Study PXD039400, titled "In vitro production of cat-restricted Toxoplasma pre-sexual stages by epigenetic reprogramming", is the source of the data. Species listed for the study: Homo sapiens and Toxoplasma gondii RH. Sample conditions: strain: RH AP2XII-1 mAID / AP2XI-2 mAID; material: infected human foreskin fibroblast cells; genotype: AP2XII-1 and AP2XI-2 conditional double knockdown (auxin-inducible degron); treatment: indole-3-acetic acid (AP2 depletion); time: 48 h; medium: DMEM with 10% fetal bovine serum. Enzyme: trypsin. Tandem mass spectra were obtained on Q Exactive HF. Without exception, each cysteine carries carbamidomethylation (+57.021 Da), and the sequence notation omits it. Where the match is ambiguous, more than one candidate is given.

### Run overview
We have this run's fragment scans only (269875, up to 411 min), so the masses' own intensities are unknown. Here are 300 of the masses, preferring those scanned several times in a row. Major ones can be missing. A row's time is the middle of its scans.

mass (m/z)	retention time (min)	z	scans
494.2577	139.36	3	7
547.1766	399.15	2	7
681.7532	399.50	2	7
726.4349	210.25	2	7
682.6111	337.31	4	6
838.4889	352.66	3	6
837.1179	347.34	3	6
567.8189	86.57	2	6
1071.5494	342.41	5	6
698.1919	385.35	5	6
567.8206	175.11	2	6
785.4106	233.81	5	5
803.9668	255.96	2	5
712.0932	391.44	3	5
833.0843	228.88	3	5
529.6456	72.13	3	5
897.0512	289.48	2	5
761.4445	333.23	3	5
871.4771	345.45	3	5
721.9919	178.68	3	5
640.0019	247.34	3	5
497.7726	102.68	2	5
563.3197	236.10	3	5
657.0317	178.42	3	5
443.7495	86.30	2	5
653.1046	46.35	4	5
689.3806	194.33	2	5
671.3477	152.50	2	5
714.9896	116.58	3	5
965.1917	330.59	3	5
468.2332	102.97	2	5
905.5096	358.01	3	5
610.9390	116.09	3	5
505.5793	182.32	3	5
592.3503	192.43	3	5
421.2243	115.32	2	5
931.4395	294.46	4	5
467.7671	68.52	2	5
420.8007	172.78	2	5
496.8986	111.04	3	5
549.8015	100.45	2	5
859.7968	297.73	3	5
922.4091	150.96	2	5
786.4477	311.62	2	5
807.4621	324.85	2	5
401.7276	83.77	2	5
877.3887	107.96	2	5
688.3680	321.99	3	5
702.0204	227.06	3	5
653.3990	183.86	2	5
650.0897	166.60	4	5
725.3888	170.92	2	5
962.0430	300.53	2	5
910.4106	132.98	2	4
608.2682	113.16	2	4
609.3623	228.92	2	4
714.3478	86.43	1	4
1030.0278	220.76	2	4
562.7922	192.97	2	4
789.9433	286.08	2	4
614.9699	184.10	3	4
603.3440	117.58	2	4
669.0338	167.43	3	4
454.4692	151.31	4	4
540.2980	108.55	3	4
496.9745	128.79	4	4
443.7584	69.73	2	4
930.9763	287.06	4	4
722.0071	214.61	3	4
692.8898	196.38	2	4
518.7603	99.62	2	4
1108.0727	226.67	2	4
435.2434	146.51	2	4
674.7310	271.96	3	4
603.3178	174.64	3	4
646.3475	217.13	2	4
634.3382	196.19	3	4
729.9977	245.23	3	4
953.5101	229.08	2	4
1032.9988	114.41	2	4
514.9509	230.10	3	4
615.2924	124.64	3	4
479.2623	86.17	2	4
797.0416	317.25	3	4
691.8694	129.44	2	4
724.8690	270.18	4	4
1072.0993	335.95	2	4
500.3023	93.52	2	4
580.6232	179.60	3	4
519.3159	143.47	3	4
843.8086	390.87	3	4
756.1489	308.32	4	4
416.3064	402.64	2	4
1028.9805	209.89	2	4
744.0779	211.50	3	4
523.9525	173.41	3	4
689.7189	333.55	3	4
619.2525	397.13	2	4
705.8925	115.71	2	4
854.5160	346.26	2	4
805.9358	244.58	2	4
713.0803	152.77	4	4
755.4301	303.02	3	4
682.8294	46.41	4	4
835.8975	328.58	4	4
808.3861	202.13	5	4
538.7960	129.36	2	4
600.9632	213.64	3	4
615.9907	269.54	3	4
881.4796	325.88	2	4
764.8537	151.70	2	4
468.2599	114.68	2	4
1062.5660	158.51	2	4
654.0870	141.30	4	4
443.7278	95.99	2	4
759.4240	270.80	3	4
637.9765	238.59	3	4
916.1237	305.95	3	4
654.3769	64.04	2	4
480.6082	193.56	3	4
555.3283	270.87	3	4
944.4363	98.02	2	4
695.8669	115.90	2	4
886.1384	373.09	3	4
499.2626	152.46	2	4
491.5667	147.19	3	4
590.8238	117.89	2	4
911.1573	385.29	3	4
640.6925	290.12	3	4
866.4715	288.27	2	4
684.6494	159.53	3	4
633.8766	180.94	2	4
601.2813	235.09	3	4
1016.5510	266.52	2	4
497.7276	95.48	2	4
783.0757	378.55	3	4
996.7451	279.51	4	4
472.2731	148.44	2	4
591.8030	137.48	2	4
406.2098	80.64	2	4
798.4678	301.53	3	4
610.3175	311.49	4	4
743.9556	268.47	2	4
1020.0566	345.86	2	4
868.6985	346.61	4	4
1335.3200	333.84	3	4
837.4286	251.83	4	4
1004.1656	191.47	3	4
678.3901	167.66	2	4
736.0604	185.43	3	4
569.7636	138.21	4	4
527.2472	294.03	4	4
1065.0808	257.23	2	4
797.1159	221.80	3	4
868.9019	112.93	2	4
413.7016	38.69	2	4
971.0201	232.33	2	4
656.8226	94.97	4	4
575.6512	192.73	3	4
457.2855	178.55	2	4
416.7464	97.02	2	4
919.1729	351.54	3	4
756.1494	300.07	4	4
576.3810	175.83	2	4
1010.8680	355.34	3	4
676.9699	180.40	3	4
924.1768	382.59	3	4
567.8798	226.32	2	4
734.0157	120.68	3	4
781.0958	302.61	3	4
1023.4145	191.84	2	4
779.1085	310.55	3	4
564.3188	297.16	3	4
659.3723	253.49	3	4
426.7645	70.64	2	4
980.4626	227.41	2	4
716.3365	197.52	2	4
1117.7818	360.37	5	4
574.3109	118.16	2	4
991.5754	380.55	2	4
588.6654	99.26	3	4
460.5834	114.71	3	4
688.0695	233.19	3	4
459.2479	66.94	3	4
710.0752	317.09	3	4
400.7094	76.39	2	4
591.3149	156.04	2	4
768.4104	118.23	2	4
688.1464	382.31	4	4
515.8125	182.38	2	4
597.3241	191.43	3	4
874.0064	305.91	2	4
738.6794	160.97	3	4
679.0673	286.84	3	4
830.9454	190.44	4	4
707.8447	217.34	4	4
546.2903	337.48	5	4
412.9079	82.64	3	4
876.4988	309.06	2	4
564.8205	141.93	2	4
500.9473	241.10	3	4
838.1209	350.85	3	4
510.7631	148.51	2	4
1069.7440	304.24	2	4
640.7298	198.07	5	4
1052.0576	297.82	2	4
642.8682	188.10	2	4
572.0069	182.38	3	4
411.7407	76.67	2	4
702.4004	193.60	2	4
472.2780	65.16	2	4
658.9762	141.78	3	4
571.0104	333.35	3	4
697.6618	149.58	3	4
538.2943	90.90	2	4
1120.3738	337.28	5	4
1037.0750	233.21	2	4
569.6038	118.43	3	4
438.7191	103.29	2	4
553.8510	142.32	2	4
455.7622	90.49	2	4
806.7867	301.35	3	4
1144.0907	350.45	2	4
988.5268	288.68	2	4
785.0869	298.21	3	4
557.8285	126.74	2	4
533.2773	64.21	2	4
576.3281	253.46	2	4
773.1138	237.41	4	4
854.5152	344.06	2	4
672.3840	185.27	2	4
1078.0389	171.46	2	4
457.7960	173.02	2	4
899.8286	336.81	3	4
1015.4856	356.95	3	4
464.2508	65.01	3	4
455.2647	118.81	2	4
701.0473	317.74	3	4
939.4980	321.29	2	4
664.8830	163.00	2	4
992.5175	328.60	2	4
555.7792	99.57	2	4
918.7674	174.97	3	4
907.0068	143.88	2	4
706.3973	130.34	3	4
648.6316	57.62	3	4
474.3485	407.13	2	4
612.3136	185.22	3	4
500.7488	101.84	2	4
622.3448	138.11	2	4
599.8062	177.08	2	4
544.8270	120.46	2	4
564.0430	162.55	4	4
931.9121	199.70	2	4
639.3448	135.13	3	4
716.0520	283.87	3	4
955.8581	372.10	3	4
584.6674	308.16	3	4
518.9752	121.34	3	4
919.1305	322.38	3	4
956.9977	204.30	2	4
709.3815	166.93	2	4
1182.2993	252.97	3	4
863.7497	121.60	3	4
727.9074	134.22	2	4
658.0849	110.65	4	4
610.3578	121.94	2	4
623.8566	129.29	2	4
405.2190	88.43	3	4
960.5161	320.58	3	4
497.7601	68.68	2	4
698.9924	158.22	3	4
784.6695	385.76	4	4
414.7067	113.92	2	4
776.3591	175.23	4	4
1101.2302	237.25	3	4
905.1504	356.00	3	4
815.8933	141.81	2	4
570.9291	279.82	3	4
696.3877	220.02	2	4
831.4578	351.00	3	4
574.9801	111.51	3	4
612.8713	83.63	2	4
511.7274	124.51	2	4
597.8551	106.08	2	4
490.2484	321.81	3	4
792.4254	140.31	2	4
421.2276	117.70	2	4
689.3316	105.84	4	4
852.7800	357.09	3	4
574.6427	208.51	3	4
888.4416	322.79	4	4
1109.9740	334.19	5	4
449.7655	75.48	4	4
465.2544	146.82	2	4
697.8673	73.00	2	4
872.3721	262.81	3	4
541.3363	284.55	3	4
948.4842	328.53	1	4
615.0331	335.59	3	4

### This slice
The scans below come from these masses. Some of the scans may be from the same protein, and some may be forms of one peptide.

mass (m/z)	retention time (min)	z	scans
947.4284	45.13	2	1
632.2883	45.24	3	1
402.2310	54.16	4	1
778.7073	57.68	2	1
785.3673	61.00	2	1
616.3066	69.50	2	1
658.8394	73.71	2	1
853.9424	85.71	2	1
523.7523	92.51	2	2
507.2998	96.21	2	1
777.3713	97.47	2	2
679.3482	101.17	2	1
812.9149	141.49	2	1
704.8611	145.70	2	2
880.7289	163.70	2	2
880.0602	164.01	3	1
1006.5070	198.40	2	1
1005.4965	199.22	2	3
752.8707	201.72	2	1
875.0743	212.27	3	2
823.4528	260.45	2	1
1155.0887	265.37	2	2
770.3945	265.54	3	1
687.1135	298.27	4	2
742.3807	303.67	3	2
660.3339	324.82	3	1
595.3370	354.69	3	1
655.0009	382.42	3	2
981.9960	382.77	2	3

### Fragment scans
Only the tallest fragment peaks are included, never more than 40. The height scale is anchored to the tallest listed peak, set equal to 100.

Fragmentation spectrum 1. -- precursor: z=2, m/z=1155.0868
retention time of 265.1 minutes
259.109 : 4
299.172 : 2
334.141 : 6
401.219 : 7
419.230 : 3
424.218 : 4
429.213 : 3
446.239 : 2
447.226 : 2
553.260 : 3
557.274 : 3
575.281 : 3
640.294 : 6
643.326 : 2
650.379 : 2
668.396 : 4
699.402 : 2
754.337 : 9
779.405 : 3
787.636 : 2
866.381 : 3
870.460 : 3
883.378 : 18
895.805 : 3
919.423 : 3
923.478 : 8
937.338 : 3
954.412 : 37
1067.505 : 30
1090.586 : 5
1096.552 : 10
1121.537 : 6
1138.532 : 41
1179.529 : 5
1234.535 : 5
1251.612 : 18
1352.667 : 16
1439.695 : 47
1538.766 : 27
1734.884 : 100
Top candidate: EFGLQPVVSTLALAENSEYGGK
Estimated confidence: confident, 99%
Fragment annotation: 424.218 is y4 | 553.260 is y5 | 640.294 is y6 | 754.337 is y7 | 883.378 is y8 | 954.412 is y9 | 1067.505 is y10 | 1138.532 is y11 | 1251.612 is y12 | 1352.667 is y13 | 1439.695 is y14 | 1538.766 is y15 | 1734.884 is y17 | 334.141 is b3 | 447.226 is b4 | 575.281 is b5 | 870.460 is b8 | 259.109 is b2-H2O | 429.213 is b4-H2O | 557.274 is b5-H2O | 419.230 is a4 | 299.172 is int GLQ | 446.239 is int FGLQ

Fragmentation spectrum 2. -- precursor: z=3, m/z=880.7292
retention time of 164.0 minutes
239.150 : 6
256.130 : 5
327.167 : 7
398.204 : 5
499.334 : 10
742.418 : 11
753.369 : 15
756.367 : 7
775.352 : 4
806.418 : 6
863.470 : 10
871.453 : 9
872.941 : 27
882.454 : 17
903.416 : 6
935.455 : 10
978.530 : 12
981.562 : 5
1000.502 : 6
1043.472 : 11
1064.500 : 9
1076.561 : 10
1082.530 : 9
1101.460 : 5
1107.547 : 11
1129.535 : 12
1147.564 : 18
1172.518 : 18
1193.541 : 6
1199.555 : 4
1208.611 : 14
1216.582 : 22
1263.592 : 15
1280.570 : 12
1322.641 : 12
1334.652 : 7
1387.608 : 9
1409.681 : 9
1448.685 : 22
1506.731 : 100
Top candidate: GGHGSIGWQYEWSEEESM(ox)GNILR as its M+2 isotope
Estimated confidence: fairly confident, 90%
Fragment annotation: 806.418 is y7 | 935.455 is y8 | 1064.500 is y9 | 1193.541 is y10 | 1280.570 is y11 | 1043.472 is b10 | 1172.518 is b11 | 742.418 is y7-CH4SO | 1000.502 is y9-CH4SO | 1216.582 is y11-CH4SO

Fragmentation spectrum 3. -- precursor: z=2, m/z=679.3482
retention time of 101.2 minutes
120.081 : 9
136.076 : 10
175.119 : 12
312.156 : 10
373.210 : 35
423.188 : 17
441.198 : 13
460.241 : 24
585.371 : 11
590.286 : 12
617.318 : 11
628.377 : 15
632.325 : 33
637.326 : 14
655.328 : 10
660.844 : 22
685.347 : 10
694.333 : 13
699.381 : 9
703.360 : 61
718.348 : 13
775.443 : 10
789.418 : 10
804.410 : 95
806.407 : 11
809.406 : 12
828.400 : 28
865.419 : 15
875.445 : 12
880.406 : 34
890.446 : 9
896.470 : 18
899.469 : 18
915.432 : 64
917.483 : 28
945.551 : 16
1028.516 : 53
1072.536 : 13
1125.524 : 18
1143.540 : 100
Top candidate: (pyro)-QLSELTATASPEK
Estimated confidence: confident, 99%
Fragment annotation: 373.210 is y3 | 460.241 is y4 | 632.325 is y6 | 703.360 is y7 | 804.410 is y8 | 312.156 is b3 | 441.198 is b4 | 655.328 is b6 | 685.347 is y7-H2O | 1028.516 is y10-H2O | 423.188 is b4-H2O | 637.326 is b6-H2O | 809.406 is b8-H2O

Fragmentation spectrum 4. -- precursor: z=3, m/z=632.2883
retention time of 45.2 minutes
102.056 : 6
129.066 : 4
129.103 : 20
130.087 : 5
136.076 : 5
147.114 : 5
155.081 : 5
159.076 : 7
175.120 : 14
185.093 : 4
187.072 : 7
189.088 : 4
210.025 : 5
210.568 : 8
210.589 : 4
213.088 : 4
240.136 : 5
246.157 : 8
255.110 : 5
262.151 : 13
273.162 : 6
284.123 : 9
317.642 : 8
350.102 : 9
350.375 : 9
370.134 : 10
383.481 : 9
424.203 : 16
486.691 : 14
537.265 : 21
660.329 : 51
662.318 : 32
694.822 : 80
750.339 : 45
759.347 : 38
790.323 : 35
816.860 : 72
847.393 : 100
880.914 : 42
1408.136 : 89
Top candidate: TGVSSTEAENAPSSAAGDSR as its M+1 isotope
Estimated confidence: fairly confident, 90%
Fragment annotation: 175.120 is y1 | 262.151 is y2 | 750.339 is y8 | 847.393 is y9 | 424.203 is y9^2+ | 159.076 is b2 | 240.136 is b3-H2O | 102.056 is imm E

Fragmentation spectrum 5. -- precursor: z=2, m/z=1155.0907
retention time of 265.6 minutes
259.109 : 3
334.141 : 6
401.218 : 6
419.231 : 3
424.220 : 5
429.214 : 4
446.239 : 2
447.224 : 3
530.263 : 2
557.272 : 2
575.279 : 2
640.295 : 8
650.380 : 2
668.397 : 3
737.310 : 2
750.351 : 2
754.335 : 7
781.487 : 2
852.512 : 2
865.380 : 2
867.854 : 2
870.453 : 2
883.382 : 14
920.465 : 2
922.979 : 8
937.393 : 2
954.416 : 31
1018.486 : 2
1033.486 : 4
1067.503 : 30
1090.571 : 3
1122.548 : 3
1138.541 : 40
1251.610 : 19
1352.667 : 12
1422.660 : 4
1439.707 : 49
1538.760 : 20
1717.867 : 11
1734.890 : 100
The same precursor as scan 1. The peaks in common include that scan's y9, y10, y11, y12, y13, y14, y15 and y17.
Top candidate: EFGLQPVVSTLALAENSEYGGK
Estimated confidence: confident, 99%
Fragment annotation: 424.220 is y4 | 640.295 is y6 | 754.335 is y7 | 883.382 is y8 | 954.416 is y9 | 1067.503 is y10 | 1138.541 is y11 | 1251.610 is y12 | 1352.667 is y13 | 1439.707 is y14 | 1538.760 is y15 | 1734.890 is y17 | 1090.571 is y21^2+ | 334.141 is b3 | 447.224 is b4 | 575.279 is b5 | 737.310 is y7-NH3 | 865.380 is y8-H2O | 937.393 is y9-NH3 | 1717.867 is y17-NH3 | 922.979 is y18-H2O^2+ | 259.109 is b2-H2O | 429.214 is b4-H2O | 557.272 is b5-H2O | 419.231 is a4 | 446.239 is int FGLQ

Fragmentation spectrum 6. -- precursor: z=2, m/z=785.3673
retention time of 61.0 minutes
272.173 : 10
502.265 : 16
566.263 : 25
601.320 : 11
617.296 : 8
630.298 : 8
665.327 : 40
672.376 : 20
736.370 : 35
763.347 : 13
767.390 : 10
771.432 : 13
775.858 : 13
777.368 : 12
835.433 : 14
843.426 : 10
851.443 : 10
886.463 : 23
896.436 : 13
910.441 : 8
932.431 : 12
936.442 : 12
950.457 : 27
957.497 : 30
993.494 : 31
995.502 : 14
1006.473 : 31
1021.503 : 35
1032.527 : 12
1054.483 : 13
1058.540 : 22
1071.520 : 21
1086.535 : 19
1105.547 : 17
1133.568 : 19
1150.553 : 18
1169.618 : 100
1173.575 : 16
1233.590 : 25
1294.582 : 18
Top candidate: AGFGSEADVAVSNAM(ox)K
Estimated confidence: confident, 99%
Fragment annotation: 566.263 is y5 | 665.327 is y6 | 736.370 is y7 | 835.433 is y8 | 950.457 is y9 | 1021.503 is y10 | 1150.553 is y11 | 1294.582 is y13 | 502.265 is y5-CH4SO | 771.432 is y8-CH4SO | 886.463 is y9-CH4SO | 957.497 is y10-CH4SO | 1173.575 is y12-CH4SO

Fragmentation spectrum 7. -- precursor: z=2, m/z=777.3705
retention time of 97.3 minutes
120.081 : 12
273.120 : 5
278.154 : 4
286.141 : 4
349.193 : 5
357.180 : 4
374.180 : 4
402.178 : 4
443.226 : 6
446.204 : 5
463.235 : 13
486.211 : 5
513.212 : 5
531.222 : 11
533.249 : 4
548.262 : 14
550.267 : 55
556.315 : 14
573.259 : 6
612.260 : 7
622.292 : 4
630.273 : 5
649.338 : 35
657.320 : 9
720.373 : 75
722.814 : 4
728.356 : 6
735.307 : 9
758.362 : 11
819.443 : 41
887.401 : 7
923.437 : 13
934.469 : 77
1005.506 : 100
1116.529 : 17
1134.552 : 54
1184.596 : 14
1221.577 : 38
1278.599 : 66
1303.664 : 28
Relative to scan 6, the neutral mass is about 15.99 Da lighter. Shifted by that mass: scan 6's y5 to 550.267, y6 to 649.338, y7 to 720.373, y8 to 819.443, y9 to 934.469.
Top candidate: AGFGSEADVAVSNAMK
Estimated confidence: confident, 99%
Fragment annotation: 278.154 is y2 | 349.193 is y3 | 463.235 is y4 | 550.267 is y5 | 649.338 is y6 | 720.373 is y7 | 819.443 is y8 | 934.469 is y9 | 1005.506 is y10 | 1134.552 is y11 | 1221.577 is y12 | 1278.599 is y13 | 446.204 is y4-NH3 | 1116.529 is y11-H2O | 402.178 is b5-H2O | 531.222 is b6-H2O | 887.401 is b10-H2O | 273.120 is int SNA | 286.141 is int ADV | 357.180 is int ADVA | 120.081 is imm F

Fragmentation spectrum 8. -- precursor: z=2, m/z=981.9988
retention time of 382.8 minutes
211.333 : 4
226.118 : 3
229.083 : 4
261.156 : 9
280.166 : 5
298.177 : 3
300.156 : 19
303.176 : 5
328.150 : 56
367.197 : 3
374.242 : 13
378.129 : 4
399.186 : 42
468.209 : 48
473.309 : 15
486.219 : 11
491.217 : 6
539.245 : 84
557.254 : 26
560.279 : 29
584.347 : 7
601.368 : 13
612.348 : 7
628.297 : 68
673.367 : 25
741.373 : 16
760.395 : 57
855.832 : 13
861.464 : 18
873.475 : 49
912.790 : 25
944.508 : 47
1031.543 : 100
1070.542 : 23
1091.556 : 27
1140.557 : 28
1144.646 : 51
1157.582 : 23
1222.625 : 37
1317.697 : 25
Top candidate: (ac)-ADVASAALMDDFLQVLNK
Estimated confidence: confident, 99%
Fragment annotation: 261.156 is y2 | 374.242 is y3 | 473.309 is y4 | 601.368 is y5 | 1091.556 is y9 | 1222.625 is y10 | 229.083 is b2 | 328.150 is b3 | 399.186 is b4 | 486.219 is b5 | 557.254 is b6 | 628.297 is b7 | 741.373 is b8 | 584.347 is y5-NH3 | 1317.697 is y11-H2O | 468.209 is b5-H2O | 539.245 is b6-H2O | 300.156 is a3 | 378.129 is int DDF | 491.217 is int DDFL

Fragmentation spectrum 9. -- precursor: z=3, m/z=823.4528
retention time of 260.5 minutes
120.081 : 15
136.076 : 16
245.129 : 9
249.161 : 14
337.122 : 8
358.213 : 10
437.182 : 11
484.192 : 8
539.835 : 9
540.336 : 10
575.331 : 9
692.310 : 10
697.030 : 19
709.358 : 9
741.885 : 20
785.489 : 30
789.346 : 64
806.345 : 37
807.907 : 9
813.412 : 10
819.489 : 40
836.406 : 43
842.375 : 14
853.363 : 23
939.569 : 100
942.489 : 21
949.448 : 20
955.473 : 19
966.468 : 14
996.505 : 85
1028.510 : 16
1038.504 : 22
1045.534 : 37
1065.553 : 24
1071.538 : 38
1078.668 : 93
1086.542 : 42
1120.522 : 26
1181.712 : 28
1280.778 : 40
Top candidate: YLQDYFPFLVNKPQLQVQVK as its M+1 isotope
Estimated confidence: fairly confident, 90%
Fragment annotation: 939.569 is y8 | 1181.712 is y10 | 1280.778 is y11 | 819.489 is y14^2+ | 249.161 is a2 | 358.213 is int PFL | 120.081 is imm F | 136.076 is imm Y

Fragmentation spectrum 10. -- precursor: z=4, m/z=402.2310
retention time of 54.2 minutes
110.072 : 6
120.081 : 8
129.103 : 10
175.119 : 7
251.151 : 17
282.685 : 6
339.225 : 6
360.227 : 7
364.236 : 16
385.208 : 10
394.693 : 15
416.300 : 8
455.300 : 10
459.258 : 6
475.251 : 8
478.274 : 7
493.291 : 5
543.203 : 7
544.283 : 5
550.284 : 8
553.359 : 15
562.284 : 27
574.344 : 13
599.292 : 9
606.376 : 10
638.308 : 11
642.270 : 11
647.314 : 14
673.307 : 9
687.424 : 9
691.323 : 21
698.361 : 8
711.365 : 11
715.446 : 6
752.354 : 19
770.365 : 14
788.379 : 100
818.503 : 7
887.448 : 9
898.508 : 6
Top candidate: LLHINKVPESDNVK
Estimated confidence: confident, 99%
Fragment annotation: 360.227 is y3 | 475.251 is y4 | 562.284 is y5 | 691.323 is y6 | 788.379 is y7 | 394.693 is y7^2+ | 887.448 is y8 | 364.236 is b3 | 129.103 is y1-H2O | 770.365 is y7-H2O | 251.151 is int LH | 455.300 is int INKV | 478.274 is int LHIN | 493.291 is int HINK | 543.203 is int PESDN | 642.270 is int PESDNV | 110.072 is imm H

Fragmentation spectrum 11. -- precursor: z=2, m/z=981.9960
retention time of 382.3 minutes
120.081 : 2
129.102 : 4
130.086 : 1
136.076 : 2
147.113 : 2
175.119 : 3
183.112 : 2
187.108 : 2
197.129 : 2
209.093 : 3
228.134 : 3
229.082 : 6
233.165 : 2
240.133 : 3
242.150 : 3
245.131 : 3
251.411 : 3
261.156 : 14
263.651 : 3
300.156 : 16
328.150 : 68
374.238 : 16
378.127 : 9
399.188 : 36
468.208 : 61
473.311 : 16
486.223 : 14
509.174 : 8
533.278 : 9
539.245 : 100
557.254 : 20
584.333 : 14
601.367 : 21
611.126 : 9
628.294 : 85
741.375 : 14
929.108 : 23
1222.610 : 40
The same precursor as scan 8. Recurring here: that scan's b6, b7, b8, y2, y3, y4, y5 and y10.
Top candidate: (ac)-ADVASAALMDDFLQVLNK
Estimated confidence: confident, 99%
Fragment annotation: 147.113 is y1 | 261.156 is y2 | 374.238 is y3 | 473.311 is y4 | 601.367 is y5 | 1222.610 is y10 | 229.082 is b2 | 328.150 is b3 | 399.188 is b4 | 486.223 is b5 | 557.254 is b6 | 628.294 is b7 | 741.375 is b8 | 129.102 is y1-H2O | 130.086 is y1-NH3 | 584.333 is y5-NH3 | 468.208 is b5-H2O | 539.245 is b6-H2O | 300.156 is a3 | 228.134 is int QV | 242.150 is int LQ | 245.131 is int LM | 378.127 is int DDF | 120.081 is imm F

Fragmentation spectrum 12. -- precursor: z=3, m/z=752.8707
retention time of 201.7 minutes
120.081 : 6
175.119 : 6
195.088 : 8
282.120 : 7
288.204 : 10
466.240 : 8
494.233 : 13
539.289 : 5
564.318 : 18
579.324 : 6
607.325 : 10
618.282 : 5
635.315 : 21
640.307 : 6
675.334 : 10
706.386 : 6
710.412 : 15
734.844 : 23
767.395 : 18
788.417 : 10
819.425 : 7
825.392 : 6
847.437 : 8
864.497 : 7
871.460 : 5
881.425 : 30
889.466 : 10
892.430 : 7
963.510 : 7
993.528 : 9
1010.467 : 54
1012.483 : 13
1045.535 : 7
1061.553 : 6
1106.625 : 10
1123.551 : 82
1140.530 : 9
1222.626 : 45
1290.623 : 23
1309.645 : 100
Top candidate: no confident match

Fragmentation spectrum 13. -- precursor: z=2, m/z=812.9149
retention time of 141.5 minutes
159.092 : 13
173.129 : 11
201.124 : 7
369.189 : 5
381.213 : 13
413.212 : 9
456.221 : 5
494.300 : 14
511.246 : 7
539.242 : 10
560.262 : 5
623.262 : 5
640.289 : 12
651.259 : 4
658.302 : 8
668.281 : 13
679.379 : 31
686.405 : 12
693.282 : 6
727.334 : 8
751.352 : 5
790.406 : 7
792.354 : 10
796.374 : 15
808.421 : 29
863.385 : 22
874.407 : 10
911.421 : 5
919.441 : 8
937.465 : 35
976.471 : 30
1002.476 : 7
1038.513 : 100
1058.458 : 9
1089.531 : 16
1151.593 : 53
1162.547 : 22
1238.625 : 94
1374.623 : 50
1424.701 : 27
Top candidate: TVWSLTEEGQLYAK
Estimated confidence: confident, 99%
Fragment annotation: 381.213 is y3 | 494.300 is y4 | 679.379 is y6 | 808.421 is y7 | 937.465 is y8 | 1038.513 is y9 | 1151.593 is y10 | 1238.625 is y11 | 1424.701 is y12 | 201.124 is b2 | 790.406 is y7-H2O | 511.246 is y9-NH3^2+ | 369.189 is b3-H2O | 456.221 is b4-H2O | 173.129 is a2 | 159.092 is imm W

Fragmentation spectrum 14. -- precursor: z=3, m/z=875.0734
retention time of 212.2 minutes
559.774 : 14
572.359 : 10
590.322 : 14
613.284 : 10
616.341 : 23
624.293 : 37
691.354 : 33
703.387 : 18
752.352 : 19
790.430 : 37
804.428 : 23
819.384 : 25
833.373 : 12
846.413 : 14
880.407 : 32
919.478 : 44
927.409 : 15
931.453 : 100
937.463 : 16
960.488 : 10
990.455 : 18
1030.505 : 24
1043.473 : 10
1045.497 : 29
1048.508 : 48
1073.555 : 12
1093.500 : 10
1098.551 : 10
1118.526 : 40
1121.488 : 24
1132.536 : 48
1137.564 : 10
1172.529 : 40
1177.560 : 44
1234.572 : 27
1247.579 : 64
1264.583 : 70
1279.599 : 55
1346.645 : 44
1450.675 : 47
Top candidate: GGHGSIGWQYEWSEEESMGNILR as its M+1 isotope
Estimated confidence: fairly confident, 90%
Fragment annotation: 572.359 is y5 | 703.387 is y6 | 790.430 is y7 | 919.478 is y8 | 1048.508 is y9 | 1177.560 is y10 | 1264.583 is y11 | 1450.675 is y12 | 752.352 is b8 | 880.407 is b9 | 1043.473 is b10 | 1172.529 is b11 | 1030.505 is y9-H2O | 1247.579 is y11-NH3 | 624.293 is y11-NH3^2+ | 927.409 is y15-NH3^2+

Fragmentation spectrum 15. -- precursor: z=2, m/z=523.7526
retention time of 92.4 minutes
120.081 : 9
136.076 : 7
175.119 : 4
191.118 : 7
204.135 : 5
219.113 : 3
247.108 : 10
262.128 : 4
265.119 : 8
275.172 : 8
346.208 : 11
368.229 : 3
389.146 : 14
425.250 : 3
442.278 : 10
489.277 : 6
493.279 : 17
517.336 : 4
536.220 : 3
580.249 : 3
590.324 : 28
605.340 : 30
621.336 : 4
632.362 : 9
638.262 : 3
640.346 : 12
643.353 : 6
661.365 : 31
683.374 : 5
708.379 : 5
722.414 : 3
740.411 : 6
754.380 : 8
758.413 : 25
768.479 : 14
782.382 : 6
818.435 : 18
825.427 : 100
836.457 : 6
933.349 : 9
Top candidate: EYNFFAAGK
Estimated confidence: confident, 99%
Fragment annotation: 204.135 is y2 | 275.172 is y3 | 346.208 is y4 | 493.279 is y5 | 640.346 is y6 | 389.146 is b3-H2O | 536.220 is b4-H2O | 265.119 is a2 | 120.081 is imm F | 136.076 is imm Y

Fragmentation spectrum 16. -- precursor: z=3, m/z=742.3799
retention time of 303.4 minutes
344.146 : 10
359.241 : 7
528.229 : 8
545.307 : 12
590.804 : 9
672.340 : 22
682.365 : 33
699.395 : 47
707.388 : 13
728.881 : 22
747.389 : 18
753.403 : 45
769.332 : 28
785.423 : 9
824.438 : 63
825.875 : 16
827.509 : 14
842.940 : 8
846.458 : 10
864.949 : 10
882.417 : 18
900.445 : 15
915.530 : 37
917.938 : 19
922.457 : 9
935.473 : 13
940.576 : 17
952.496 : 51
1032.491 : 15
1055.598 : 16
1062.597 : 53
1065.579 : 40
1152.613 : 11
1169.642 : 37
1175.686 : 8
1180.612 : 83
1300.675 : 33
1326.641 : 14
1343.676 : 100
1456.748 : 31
Top candidate: GAPSLDDLLYDLQAAHADALR
Estimated confidence: confident, 99%
Fragment annotation: 359.241 is y3 | 545.307 is y5 | 682.365 is y6 | 753.403 is y7 | 824.438 is y8 | 952.496 is y9 | 1065.579 is y10 | 1180.612 is y11 | 590.804 is y11^2+ | 1343.676 is y12 | 672.340 is y12^2+ | 1456.748 is y13 | 728.881 is y13^2+ | 785.423 is y14^2+ | 842.940 is y15^2+ | 900.445 is y16^2+ | 935.473 is y9-NH3 | 1326.641 is y12-NH3 | 344.146 is int LDD | 528.229 is int PSLDD

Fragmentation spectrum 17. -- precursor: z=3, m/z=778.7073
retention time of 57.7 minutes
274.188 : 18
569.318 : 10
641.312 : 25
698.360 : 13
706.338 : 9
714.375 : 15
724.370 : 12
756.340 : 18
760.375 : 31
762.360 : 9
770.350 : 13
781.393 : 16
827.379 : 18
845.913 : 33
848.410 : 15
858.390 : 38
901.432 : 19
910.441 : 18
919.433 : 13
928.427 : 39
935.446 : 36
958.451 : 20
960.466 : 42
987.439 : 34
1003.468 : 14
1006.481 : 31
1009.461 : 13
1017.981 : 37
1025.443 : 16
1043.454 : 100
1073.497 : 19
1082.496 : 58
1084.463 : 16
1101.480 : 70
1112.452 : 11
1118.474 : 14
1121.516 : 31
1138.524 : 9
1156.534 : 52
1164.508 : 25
Top candidate: AVEDTQENSTGVFRPENADVR
Estimated confidence: fairly confident, 90%
Fragment annotation: 274.188 is y2 | 724.370 is y13^2+ | 781.393 is y14^2+ | 845.913 is y15^2+ | 960.466 is y17^2+ | 1017.981 is y18^2+ | 1082.496 is y19^2+ | 901.432 is y16-NH3^2+ | 1009.461 is y18-NH3^2+ | 1073.497 is y19-H2O^2+
Probable co-eluting peptide: GASWIDTADGSANHR, charge 2, m/z 779.36; its peaks: 641.312 is y6 | 756.340 is y7 | 827.379 is y8 | 928.427 is y9 | 1043.454 is y10 | 1156.534 is y11

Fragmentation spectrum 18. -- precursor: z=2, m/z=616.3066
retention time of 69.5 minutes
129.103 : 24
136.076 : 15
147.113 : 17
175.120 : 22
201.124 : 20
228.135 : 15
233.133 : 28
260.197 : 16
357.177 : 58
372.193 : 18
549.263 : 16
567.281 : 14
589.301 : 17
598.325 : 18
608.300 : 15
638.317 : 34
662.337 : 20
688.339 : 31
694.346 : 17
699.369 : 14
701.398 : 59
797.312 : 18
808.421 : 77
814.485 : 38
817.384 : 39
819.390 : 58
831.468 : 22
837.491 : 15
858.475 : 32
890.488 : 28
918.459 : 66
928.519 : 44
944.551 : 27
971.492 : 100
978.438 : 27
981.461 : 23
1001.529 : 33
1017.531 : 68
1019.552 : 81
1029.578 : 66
Top candidate: M(ox)LYGLAQEYK
Estimated confidence: confident, 99%
Fragment annotation: 147.113 is y1 | 567.281 is y4 | 638.317 is y5 | 808.421 is y7 | 971.492 is y8 | 129.103 is y1-H2O | 549.263 is y4-H2O | 233.133 is a2 | 136.076 is imm Y

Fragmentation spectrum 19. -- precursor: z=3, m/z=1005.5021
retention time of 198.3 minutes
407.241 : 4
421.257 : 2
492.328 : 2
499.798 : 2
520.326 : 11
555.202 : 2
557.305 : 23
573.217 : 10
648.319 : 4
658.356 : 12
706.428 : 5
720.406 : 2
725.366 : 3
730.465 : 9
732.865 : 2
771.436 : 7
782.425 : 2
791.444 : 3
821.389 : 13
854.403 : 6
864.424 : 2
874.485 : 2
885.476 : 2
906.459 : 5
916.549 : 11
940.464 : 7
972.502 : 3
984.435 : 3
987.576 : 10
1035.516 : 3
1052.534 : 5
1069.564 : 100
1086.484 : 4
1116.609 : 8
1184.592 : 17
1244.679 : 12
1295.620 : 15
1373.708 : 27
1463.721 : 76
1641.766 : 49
Top candidate: VHVALPLWAEGAEPGDSTDPSNLTPVEGR
Estimated confidence: confident, 99%
Fragment annotation: 557.305 is y5 | 658.356 is y6 | 771.436 is y7 | 885.476 is y8 | 972.502 is y9 | 1069.564 is y10 | 1184.592 is y11 | 1641.766 is y16 | 821.389 is y16^2+ | 407.241 is b4 | 520.326 is b5 | 730.465 is b7 | 916.549 is b8 | 987.576 is b9 | 1116.609 is b10 | 1244.679 is b12 | 1373.708 is b13 | 1052.534 is y10-NH3 | 1295.620 is y25-H2O^2+ | 492.328 is a5 | 421.257 is int HVAL | 573.217 is int PGDSTD

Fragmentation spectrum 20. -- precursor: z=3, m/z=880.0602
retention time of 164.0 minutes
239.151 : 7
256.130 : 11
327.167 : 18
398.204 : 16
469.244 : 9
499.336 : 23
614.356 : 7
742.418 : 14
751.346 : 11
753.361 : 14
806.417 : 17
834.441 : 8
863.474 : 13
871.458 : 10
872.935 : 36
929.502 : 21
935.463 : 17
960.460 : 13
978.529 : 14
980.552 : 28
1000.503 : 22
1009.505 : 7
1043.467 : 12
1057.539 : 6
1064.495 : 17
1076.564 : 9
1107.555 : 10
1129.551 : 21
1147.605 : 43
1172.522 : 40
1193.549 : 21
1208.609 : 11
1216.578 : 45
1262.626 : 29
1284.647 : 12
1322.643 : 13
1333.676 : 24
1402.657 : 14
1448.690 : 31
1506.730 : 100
Top candidate: GGHGSIGWQYEWSEEESM(ox)GNILR
Estimated confidence: fairly confident, 90%
Fragment annotation: 806.417 is y7 | 935.463 is y8 | 1064.495 is y9 | 1193.549 is y10 | 1043.467 is b10 | 1172.522 is b11 | 742.418 is y7-CH4SO | 871.458 is y8-CH4SO | 1000.503 is y9-CH4SO | 1129.551 is y10-CH4SO | 1216.578 is y11-CH4SO | 1402.657 is y12-CH4SO

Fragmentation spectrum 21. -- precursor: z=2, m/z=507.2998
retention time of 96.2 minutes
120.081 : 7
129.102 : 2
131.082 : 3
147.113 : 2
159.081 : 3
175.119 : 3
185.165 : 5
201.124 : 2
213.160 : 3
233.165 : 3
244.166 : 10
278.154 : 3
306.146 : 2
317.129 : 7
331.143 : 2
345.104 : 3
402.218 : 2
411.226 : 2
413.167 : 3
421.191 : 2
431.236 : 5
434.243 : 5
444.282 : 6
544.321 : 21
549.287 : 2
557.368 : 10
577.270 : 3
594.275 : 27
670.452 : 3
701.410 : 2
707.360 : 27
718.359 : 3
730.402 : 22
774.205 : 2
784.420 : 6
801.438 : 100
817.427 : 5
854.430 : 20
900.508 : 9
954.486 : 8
Top candidate: LVAWLQQR
Estimated confidence: confident, 99%
Fragment annotation: 175.119 is y1 | 431.236 is y3 | 544.321 is y4 | 730.402 is y5 | 801.438 is y6 | 900.508 is y7 | 213.160 is b2 | 185.165 is a2
Probable co-eluting peptide: DNDLISLPK, charge 2, m/z 507.78; its peaks: 147.113 is y1 | 244.166 is y2 | 345.104 is b3 | 444.282 is y4 | 557.368 is y5 | 670.452 is y6

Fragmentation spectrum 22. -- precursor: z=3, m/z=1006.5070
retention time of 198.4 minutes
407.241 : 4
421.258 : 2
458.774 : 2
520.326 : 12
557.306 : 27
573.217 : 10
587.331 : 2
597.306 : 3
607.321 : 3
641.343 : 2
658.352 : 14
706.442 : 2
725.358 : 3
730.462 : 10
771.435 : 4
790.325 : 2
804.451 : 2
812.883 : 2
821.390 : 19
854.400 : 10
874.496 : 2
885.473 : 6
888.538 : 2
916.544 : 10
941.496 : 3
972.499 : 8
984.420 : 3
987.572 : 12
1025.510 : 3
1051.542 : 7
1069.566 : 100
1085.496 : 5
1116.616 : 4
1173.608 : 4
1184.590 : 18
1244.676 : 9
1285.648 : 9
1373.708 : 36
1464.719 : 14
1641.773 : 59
Top candidate: VHVALPLWAEGAEPGDSTDPSNLTPVEGR as its M+3 isotope
Estimated confidence: confident, 99%
Fragment annotation: 557.306 is y5 | 658.352 is y6 | 771.435 is y7 | 885.473 is y8 | 972.499 is y9 | 1069.566 is y10 | 1184.590 is y11 | 1285.648 is y12 | 1641.773 is y16 | 821.390 is y16^2+ | 407.241 is b4 | 520.326 is b5 | 730.462 is b7 | 916.544 is b8 | 458.774 is b8^2+ | 987.572 is b9 | 1116.616 is b10 | 587.331 is b11^2+ | 1244.676 is b12 | 1373.708 is b13 | 1051.542 is y10-H2O | 812.883 is y16-NH3^2+ | 421.258 is int HVAL | 573.217 is int PGDSTD | 597.306 is int PLWAE

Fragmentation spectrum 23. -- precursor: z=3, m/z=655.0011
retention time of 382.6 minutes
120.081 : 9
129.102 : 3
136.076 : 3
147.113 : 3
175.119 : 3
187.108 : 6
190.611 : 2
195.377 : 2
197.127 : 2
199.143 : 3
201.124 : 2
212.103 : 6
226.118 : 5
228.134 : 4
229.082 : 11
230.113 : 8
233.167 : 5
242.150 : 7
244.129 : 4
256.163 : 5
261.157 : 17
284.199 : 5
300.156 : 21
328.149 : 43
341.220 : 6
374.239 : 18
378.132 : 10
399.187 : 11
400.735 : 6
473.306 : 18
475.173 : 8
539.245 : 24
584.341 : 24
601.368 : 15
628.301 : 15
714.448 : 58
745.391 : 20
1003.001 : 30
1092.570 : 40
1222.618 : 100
Same neutral mass as scan 8, at another charge and at about the same time. Shared peaks include that scan's b3, b4, b7, y2, y3, y4, y5 and y10.
Top candidate: (ac)-ADVASAALMDDFLQVLNK
Estimated confidence: confident, 99%
Fragment annotation: 147.113 is y1 | 261.157 is y2 | 374.239 is y3 | 473.306 is y4 | 601.368 is y5 | 714.448 is y6 | 1222.618 is y10 | 229.082 is b2 | 328.149 is b3 | 399.187 is b4 | 628.301 is b7 | 129.102 is y1-H2O | 244.129 is y2-NH3 | 584.341 is y5-NH3 | 539.245 is b6-H2O | 300.156 is a3 | 212.103 is int ASA-H2O | 228.134 is int QV | 230.113 is int ASA | 242.150 is int LQ | 256.163 is int AAL | 341.220 is int LQV | 378.132 is int DDF | 120.081 is imm F

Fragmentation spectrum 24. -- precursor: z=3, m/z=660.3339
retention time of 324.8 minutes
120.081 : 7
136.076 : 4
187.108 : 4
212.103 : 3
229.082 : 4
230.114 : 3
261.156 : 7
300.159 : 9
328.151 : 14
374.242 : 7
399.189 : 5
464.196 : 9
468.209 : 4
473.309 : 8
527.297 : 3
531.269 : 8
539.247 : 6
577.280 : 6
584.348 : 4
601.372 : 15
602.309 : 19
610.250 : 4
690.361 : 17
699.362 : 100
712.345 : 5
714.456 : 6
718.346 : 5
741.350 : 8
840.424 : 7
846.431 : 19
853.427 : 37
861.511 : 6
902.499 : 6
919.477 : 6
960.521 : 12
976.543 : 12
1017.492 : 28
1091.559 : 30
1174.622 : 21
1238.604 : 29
Relative to scan 8, this peptide measures about 16.00 Da heavier. Recurring here: scan 8's b2, b3, b4, y2, y3, y4, y5 and y9. Moved by the same mass: scan 8's y10 to 1238.604.
Top candidate: (ac)-ADVASAALM(ox)DDFLQVLNK
Estimated confidence: confident, 99%
Fragment annotation: 261.156 is y2 | 374.242 is y3 | 473.309 is y4 | 601.372 is y5 | 714.456 is y6 | 861.511 is y7 | 976.543 is y8 | 1091.559 is y9 | 1238.604 is y10 | 229.082 is b2 | 328.151 is b3 | 399.189 is b4 | 584.348 is y5-NH3 | 468.209 is b5-H2O | 539.247 is b6-H2O | 300.159 is a3 | 212.103 is int ASA-H2O | 230.114 is int ASA | 120.081 is imm F
Probable co-eluting peptide: YHYLLYYLFPAMQPR, charge 3, m/z 659.00; its peaks: 464.196 is b3 | 531.269 is y4 | 577.280 is b4 | 602.309 is y5 | 690.361 is b5 | 699.362 is y6 | 846.431 is y7 | 853.427 is b6

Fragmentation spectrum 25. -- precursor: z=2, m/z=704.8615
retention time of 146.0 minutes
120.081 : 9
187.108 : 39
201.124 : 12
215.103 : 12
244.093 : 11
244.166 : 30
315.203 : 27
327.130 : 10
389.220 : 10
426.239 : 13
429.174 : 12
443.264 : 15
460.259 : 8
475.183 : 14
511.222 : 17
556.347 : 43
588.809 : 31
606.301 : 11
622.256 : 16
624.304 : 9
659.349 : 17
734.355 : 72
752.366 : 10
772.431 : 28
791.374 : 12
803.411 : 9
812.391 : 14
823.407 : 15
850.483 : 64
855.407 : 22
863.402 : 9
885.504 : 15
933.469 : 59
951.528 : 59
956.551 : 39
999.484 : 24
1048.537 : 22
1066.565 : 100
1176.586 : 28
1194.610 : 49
Top candidate: DVQDTFFLQAPK
Estimated confidence: confident, 99%
Fragment annotation: 244.166 is y2 | 315.203 is y3 | 443.264 is y4 | 556.347 is y5 | 850.483 is y7 | 951.528 is y8 | 1066.565 is y9 | 1194.610 is y10 | 215.103 is b2 | 426.239 is y4-NH3 | 588.809 is y10-H2O^2+ | 187.108 is a2 | 244.093 is int QD | 389.220 is int FLQ | 460.259 is int FLQA | 511.222 is int DTFF | 120.081 is imm F

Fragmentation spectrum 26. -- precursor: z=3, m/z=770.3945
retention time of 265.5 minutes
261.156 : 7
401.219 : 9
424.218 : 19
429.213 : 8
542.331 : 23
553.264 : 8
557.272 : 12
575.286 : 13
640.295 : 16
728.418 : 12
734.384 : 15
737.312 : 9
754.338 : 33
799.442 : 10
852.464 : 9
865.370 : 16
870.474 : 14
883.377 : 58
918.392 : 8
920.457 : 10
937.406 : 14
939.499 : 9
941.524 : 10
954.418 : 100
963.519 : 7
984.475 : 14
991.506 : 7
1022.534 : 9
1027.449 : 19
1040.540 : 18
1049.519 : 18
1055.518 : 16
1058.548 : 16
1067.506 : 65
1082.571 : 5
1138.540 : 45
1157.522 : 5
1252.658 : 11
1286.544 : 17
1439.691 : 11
Same neutral mass as scan 1, at another charge and at about the same time. Shared peaks include scan 1's y5, y6, y7, y8, y9, y10, y11 and y14.
Top candidate: EFGLQPVVSTLALAENSEYGGK
Estimated confidence: confident, 99%
Fragment annotation: 261.156 is y3 | 424.218 is y4 | 553.264 is y5 | 640.295 is y6 | 754.338 is y7 | 883.377 is y8 | 954.418 is y9 | 1067.506 is y10 | 1138.540 is y11 | 1439.691 is y14 | 575.286 is b5 | 870.474 is b8 | 1058.548 is b10 | 737.312 is y7-NH3 | 865.370 is y8-H2O | 937.406 is y9-NH3 | 429.213 is b4-H2O | 557.272 is b5-H2O | 852.464 is b8-H2O | 939.499 is b9-H2O | 1040.540 is b10-H2O

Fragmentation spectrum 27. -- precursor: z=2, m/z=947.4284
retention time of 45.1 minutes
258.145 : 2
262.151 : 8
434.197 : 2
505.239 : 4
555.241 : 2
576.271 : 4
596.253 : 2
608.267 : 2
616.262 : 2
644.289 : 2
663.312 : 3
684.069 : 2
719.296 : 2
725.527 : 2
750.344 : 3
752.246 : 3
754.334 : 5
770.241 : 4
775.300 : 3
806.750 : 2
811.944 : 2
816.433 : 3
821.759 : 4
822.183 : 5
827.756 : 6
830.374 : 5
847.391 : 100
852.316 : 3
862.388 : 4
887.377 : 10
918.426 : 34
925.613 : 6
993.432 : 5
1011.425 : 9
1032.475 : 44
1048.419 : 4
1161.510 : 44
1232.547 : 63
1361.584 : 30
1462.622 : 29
Top candidate: TGVSSTEAENAPSSAAGDSR
Estimated confidence: confident, 99%
Fragment annotation: 262.151 is y2 | 434.197 is y4 | 505.239 is y5 | 576.271 is y6 | 663.312 is y7 | 750.344 is y8 | 847.391 is y9 | 918.426 is y10 | 1032.475 is y11 | 1161.510 is y12 | 1232.547 is y13 | 1361.584 is y14 | 1462.622 is y15 | 258.145 is b3 | 862.388 is b9 | 830.374 is y9-NH3 | 608.267 is y13-NH3^2+ | 644.289 is b7-H2O

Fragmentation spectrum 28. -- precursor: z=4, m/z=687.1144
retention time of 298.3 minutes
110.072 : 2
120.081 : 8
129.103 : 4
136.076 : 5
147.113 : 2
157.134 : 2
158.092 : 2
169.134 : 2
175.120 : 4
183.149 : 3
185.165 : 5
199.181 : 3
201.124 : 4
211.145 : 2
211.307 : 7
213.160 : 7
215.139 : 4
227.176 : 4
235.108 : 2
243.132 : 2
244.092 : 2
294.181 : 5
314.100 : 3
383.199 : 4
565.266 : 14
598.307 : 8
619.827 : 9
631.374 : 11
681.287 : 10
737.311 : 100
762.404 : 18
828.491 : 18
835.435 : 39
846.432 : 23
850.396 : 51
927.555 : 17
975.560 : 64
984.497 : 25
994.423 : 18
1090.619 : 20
Top candidate: FSLHLM(ox)KPVADLTAELLIGDAW(diox)EK
Estimated confidence: doubtful, 35%
Fragment annotation: 147.113 is y1 | 565.266 is y4 | 737.311 is y6 | 850.396 is y7 | 235.108 is b2 | 243.132 is b4^2+ | 835.435 is b15^2+ | 129.103 is y1-H2O | 762.404 is b14-NH3^2+ | 199.181 is int LL-CO | 201.124 is int SL | 215.139 is int LT | 227.176 is int LL | 244.092 is int GDA | 110.072 is imm H | 120.081 is imm F

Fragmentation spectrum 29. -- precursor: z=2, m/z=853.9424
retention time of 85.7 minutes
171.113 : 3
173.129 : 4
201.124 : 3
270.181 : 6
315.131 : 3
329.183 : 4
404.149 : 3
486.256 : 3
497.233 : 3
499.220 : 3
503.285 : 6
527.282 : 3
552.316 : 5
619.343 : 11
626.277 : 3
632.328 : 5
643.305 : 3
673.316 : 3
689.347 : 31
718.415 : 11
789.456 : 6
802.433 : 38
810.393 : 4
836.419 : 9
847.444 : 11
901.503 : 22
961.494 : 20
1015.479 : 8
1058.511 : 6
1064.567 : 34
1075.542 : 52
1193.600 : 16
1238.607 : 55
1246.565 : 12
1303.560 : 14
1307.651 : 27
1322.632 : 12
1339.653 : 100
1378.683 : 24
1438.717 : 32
Top candidate: SLQANEYVLGEQVEK
Estimated confidence: fairly confident, 90%
Fragment annotation: 503.285 is y4 | 632.328 is y5 | 689.347 is y6 | 802.433 is y7 | 901.503 is y8 | 1064.567 is y9 | 1193.600 is y10 | 1307.651 is y11 | 1378.683 is y12 | 201.124 is b2 | 329.183 is b3 | 643.305 is b6 | 1075.542 is b10 | 486.256 is y4-NH3 | 497.233 is b5-NH3 | 626.277 is b6-NH3 | 1058.511 is b10-NH3 | 173.129 is a2 | 315.131 is int ANE
Probable co-eluting peptide: VAVVTYNNEVTTEIR, charge 2, m/z 854.45; its peaks: 171.113 is b2 | 270.181 is b3 | 619.343 is y5 | 718.415 is y6 | 961.494 is y8 | 1238.607 is y10 | 1339.653 is y11 | 1438.717 is y12

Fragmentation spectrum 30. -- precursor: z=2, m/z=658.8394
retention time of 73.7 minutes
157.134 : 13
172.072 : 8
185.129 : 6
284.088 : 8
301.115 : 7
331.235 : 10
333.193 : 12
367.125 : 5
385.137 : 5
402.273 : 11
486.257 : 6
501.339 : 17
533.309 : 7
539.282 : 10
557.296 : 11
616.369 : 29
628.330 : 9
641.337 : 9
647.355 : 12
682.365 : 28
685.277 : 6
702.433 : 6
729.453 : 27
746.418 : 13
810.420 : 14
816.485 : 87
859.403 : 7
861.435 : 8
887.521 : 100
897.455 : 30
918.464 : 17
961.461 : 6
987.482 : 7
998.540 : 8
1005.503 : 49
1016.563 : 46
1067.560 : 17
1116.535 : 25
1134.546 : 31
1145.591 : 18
Top candidate: GNEEASLDVAAIK
Estimated confidence: confident, 99%
Fragment annotation: 331.235 is y3 | 402.273 is y4 | 501.339 is y5 | 616.369 is y6 | 729.453 is y7 | 816.485 is y8 | 887.521 is y9 | 1016.563 is y10 | 172.072 is b2 | 301.115 is b3 | 284.088 is b3-NH3 | 157.134 is int AI-CO | 185.129 is int AI

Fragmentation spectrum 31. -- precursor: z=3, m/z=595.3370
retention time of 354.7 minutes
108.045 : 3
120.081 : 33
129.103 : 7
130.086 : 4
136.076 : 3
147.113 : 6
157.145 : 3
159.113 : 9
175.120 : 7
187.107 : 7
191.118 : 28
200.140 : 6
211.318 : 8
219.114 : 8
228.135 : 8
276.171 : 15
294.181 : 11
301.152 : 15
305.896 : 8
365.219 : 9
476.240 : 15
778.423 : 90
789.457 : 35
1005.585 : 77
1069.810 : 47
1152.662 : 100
Top candidate: AFSVNIFKVWVQAFK
Estimated confidence: confident, 99%
Fragment annotation: 147.113 is y1 | 294.181 is y2 | 365.219 is y3 | 778.423 is y6 | 1005.585 is y8 | 1152.662 is y9 | 219.114 is b2 | 129.103 is y1-H2O | 130.086 is y1-NH3 | 276.171 is y2-H2O | 191.118 is a2 | 159.113 is int SV-CO | 187.107 is int SV | 200.140 is int NI-CO | 228.135 is int NI | 301.152 is int SVN | 120.081 is imm F

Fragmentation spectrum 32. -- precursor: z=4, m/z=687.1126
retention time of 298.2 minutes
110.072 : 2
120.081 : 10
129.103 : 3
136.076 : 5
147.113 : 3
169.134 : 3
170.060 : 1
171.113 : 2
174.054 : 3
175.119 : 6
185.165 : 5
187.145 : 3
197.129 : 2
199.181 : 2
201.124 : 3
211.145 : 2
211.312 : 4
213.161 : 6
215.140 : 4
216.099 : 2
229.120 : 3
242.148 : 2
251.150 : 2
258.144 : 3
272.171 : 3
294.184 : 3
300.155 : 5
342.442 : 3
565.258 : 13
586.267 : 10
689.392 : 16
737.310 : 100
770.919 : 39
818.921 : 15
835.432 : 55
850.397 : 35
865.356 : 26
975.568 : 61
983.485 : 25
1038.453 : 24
Top candidate: FSLHLM(ox)KPVADLTAELLIGDAW(diox)EK
Estimated confidence: doubtful, 35%
Fragment annotation: 147.113 is y1 | 565.258 is y4 | 737.310 is y6 | 850.397 is y7 | 770.919 is b14^2+ | 835.432 is b15^2+ | 689.392 is b19^3+ | 129.103 is y1-H2O | 258.144 is y2-H2O | 169.134 is int PV-CO | 171.113 is int VA | 187.145 is int LT-CO | 197.129 is int PV | 201.124 is int SL | 215.140 is int LT | 229.120 is int DL | 251.150 is int LH | 300.155 is int ADL | 110.072 is imm H | 120.081 is imm F

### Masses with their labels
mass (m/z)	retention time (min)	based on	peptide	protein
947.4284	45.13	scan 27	TGVSSTEAENAPSSAAGDSR	Uncharacterized protein (A0A7J6K2J5)
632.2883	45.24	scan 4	TGVSSTEAENAPSSAAGDSR as its M+1 isotope	Uncharacterized protein (A0A7J6K2J5)
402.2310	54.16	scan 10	LLHINKVPESDNVK	phenylalanine--tRNA ligase (B9PWD9)
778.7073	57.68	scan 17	AVEDTQENSTGVFRPENADVR	Uncharacterized protein (A0A7J6K2J5)
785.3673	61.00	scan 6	AGFGSEADVAVSNAM(ox)K	phenylalanine--tRNA ligase (B9PWD9)
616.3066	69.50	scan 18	M(ox)LYGLAQEYK	phenylalanine--tRNA ligase (B9PWD9)
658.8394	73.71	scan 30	GNEEASLDVAAIK	phenylalanine--tRNA ligase (B9PWD9)
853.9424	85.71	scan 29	SLQANEYVLGEQVEK	phenylalanine--tRNA ligase (B9PWD9)
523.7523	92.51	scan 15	EYNFFAAGK	phenylalanine--tRNA ligase (B9PWD9)
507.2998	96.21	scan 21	LVAWLQQR	phenylalanine--tRNA ligase (B9PWD9)
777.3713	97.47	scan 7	AGFGSEADVAVSNAMK	phenylalanine--tRNA ligase (B9PWD9)
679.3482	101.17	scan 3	(pyro)-QLSELTATASPEK	phenylalanine--tRNA ligase (B9PWD9)
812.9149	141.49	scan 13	TVWSLTEEGQLYAK	phenylalanine--tRNA ligase (B9PWD9)
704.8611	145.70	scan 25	DVQDTFFLQAPK	phenylalanine--tRNA ligase (B9PWD9)
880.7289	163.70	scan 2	GGHGSIGWQYEWSEEESM(ox)GNILR as its M+2 isotope	phenylalanine--tRNA ligase (B9PWD9)
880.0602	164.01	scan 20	GGHGSIGWQYEWSEEESM(ox)GNILR	phenylalanine--tRNA ligase (B9PWD9)
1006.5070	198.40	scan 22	VHVALPLWAEGAEPGDSTDPSNLTPVEGR as its M+3 isotope	Uncharacterized protein (A0A7J6K2J5)
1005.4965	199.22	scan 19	VHVALPLWAEGAEPGDSTDPSNLTPVEGR	Uncharacterized protein (A0A7J6K2J5)
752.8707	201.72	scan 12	unlabelled	-
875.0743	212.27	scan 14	GGHGSIGWQYEWSEEESMGNILR as its M+1 isotope	phenylalanine--tRNA ligase (B9PWD9)
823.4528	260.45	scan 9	YLQDYFPFLVNKPQLQVQVK as its M+1 isotope	Uncharacterized protein (A0A7J6K2J5)
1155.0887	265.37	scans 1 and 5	EFGLQPVVSTLALAENSEYGGK	phenylalanine--tRNA ligase (B9PWD9)
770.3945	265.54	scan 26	EFGLQPVVSTLALAENSEYGGK	phenylalanine--tRNA ligase (B9PWD9)
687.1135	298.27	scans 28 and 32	FSLHLM(ox)KPVADLTAELLIGDAW(diox)EK (only a guess)	phenylalanine--tRNA ligase (B9PWD9), if the peptide is right
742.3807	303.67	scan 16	GAPSLDDLLYDLQAAHADALR	Uncharacterized protein (A0A7J6K2J5)
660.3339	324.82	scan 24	(ac)-ADVASAALM(ox)DDFLQVLNK	phenylalanine--tRNA ligase (B9PWD9)
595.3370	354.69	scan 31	AFSVNIFKVWVQAFK	LAMP1
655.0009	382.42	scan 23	(ac)-ADVASAALMDDFLQVLNK	phenylalanine--tRNA ligase (B9PWD9)
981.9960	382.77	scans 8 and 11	(ac)-ADVASAALMDDFLQVLNK	phenylalanine--tRNA ligase (B9PWD9)

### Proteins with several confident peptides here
- Scans 1, 2, 3, 5, 6, 7, 8, 10, 11, 13, 14, 15, 18, 20, 21, 23, 24, 25, 26, 29 and 30: 13 peptides of phenylalanine--tRNA ligase (BN1205_062610, B9PWD9, Toxoplasma gondii). These scans cover residues 2-41, 54-82, 90-126, 138-151, 174-186, 241-249, 304-315, 337-359 and 369-378 of its 525 residues. Scans 28 and 32 may belong here too.
- Scans 4, 9, 16, 17, 19, 22 and 27: 5 peptides of Uncharacterized protein (TGRH88_074930, A0A7J6K2J5, Toxoplasma gondii). These scans cover residues 283-303, 594-613, 812-840, 921-940 and 1102-1122 of its 1133 residues.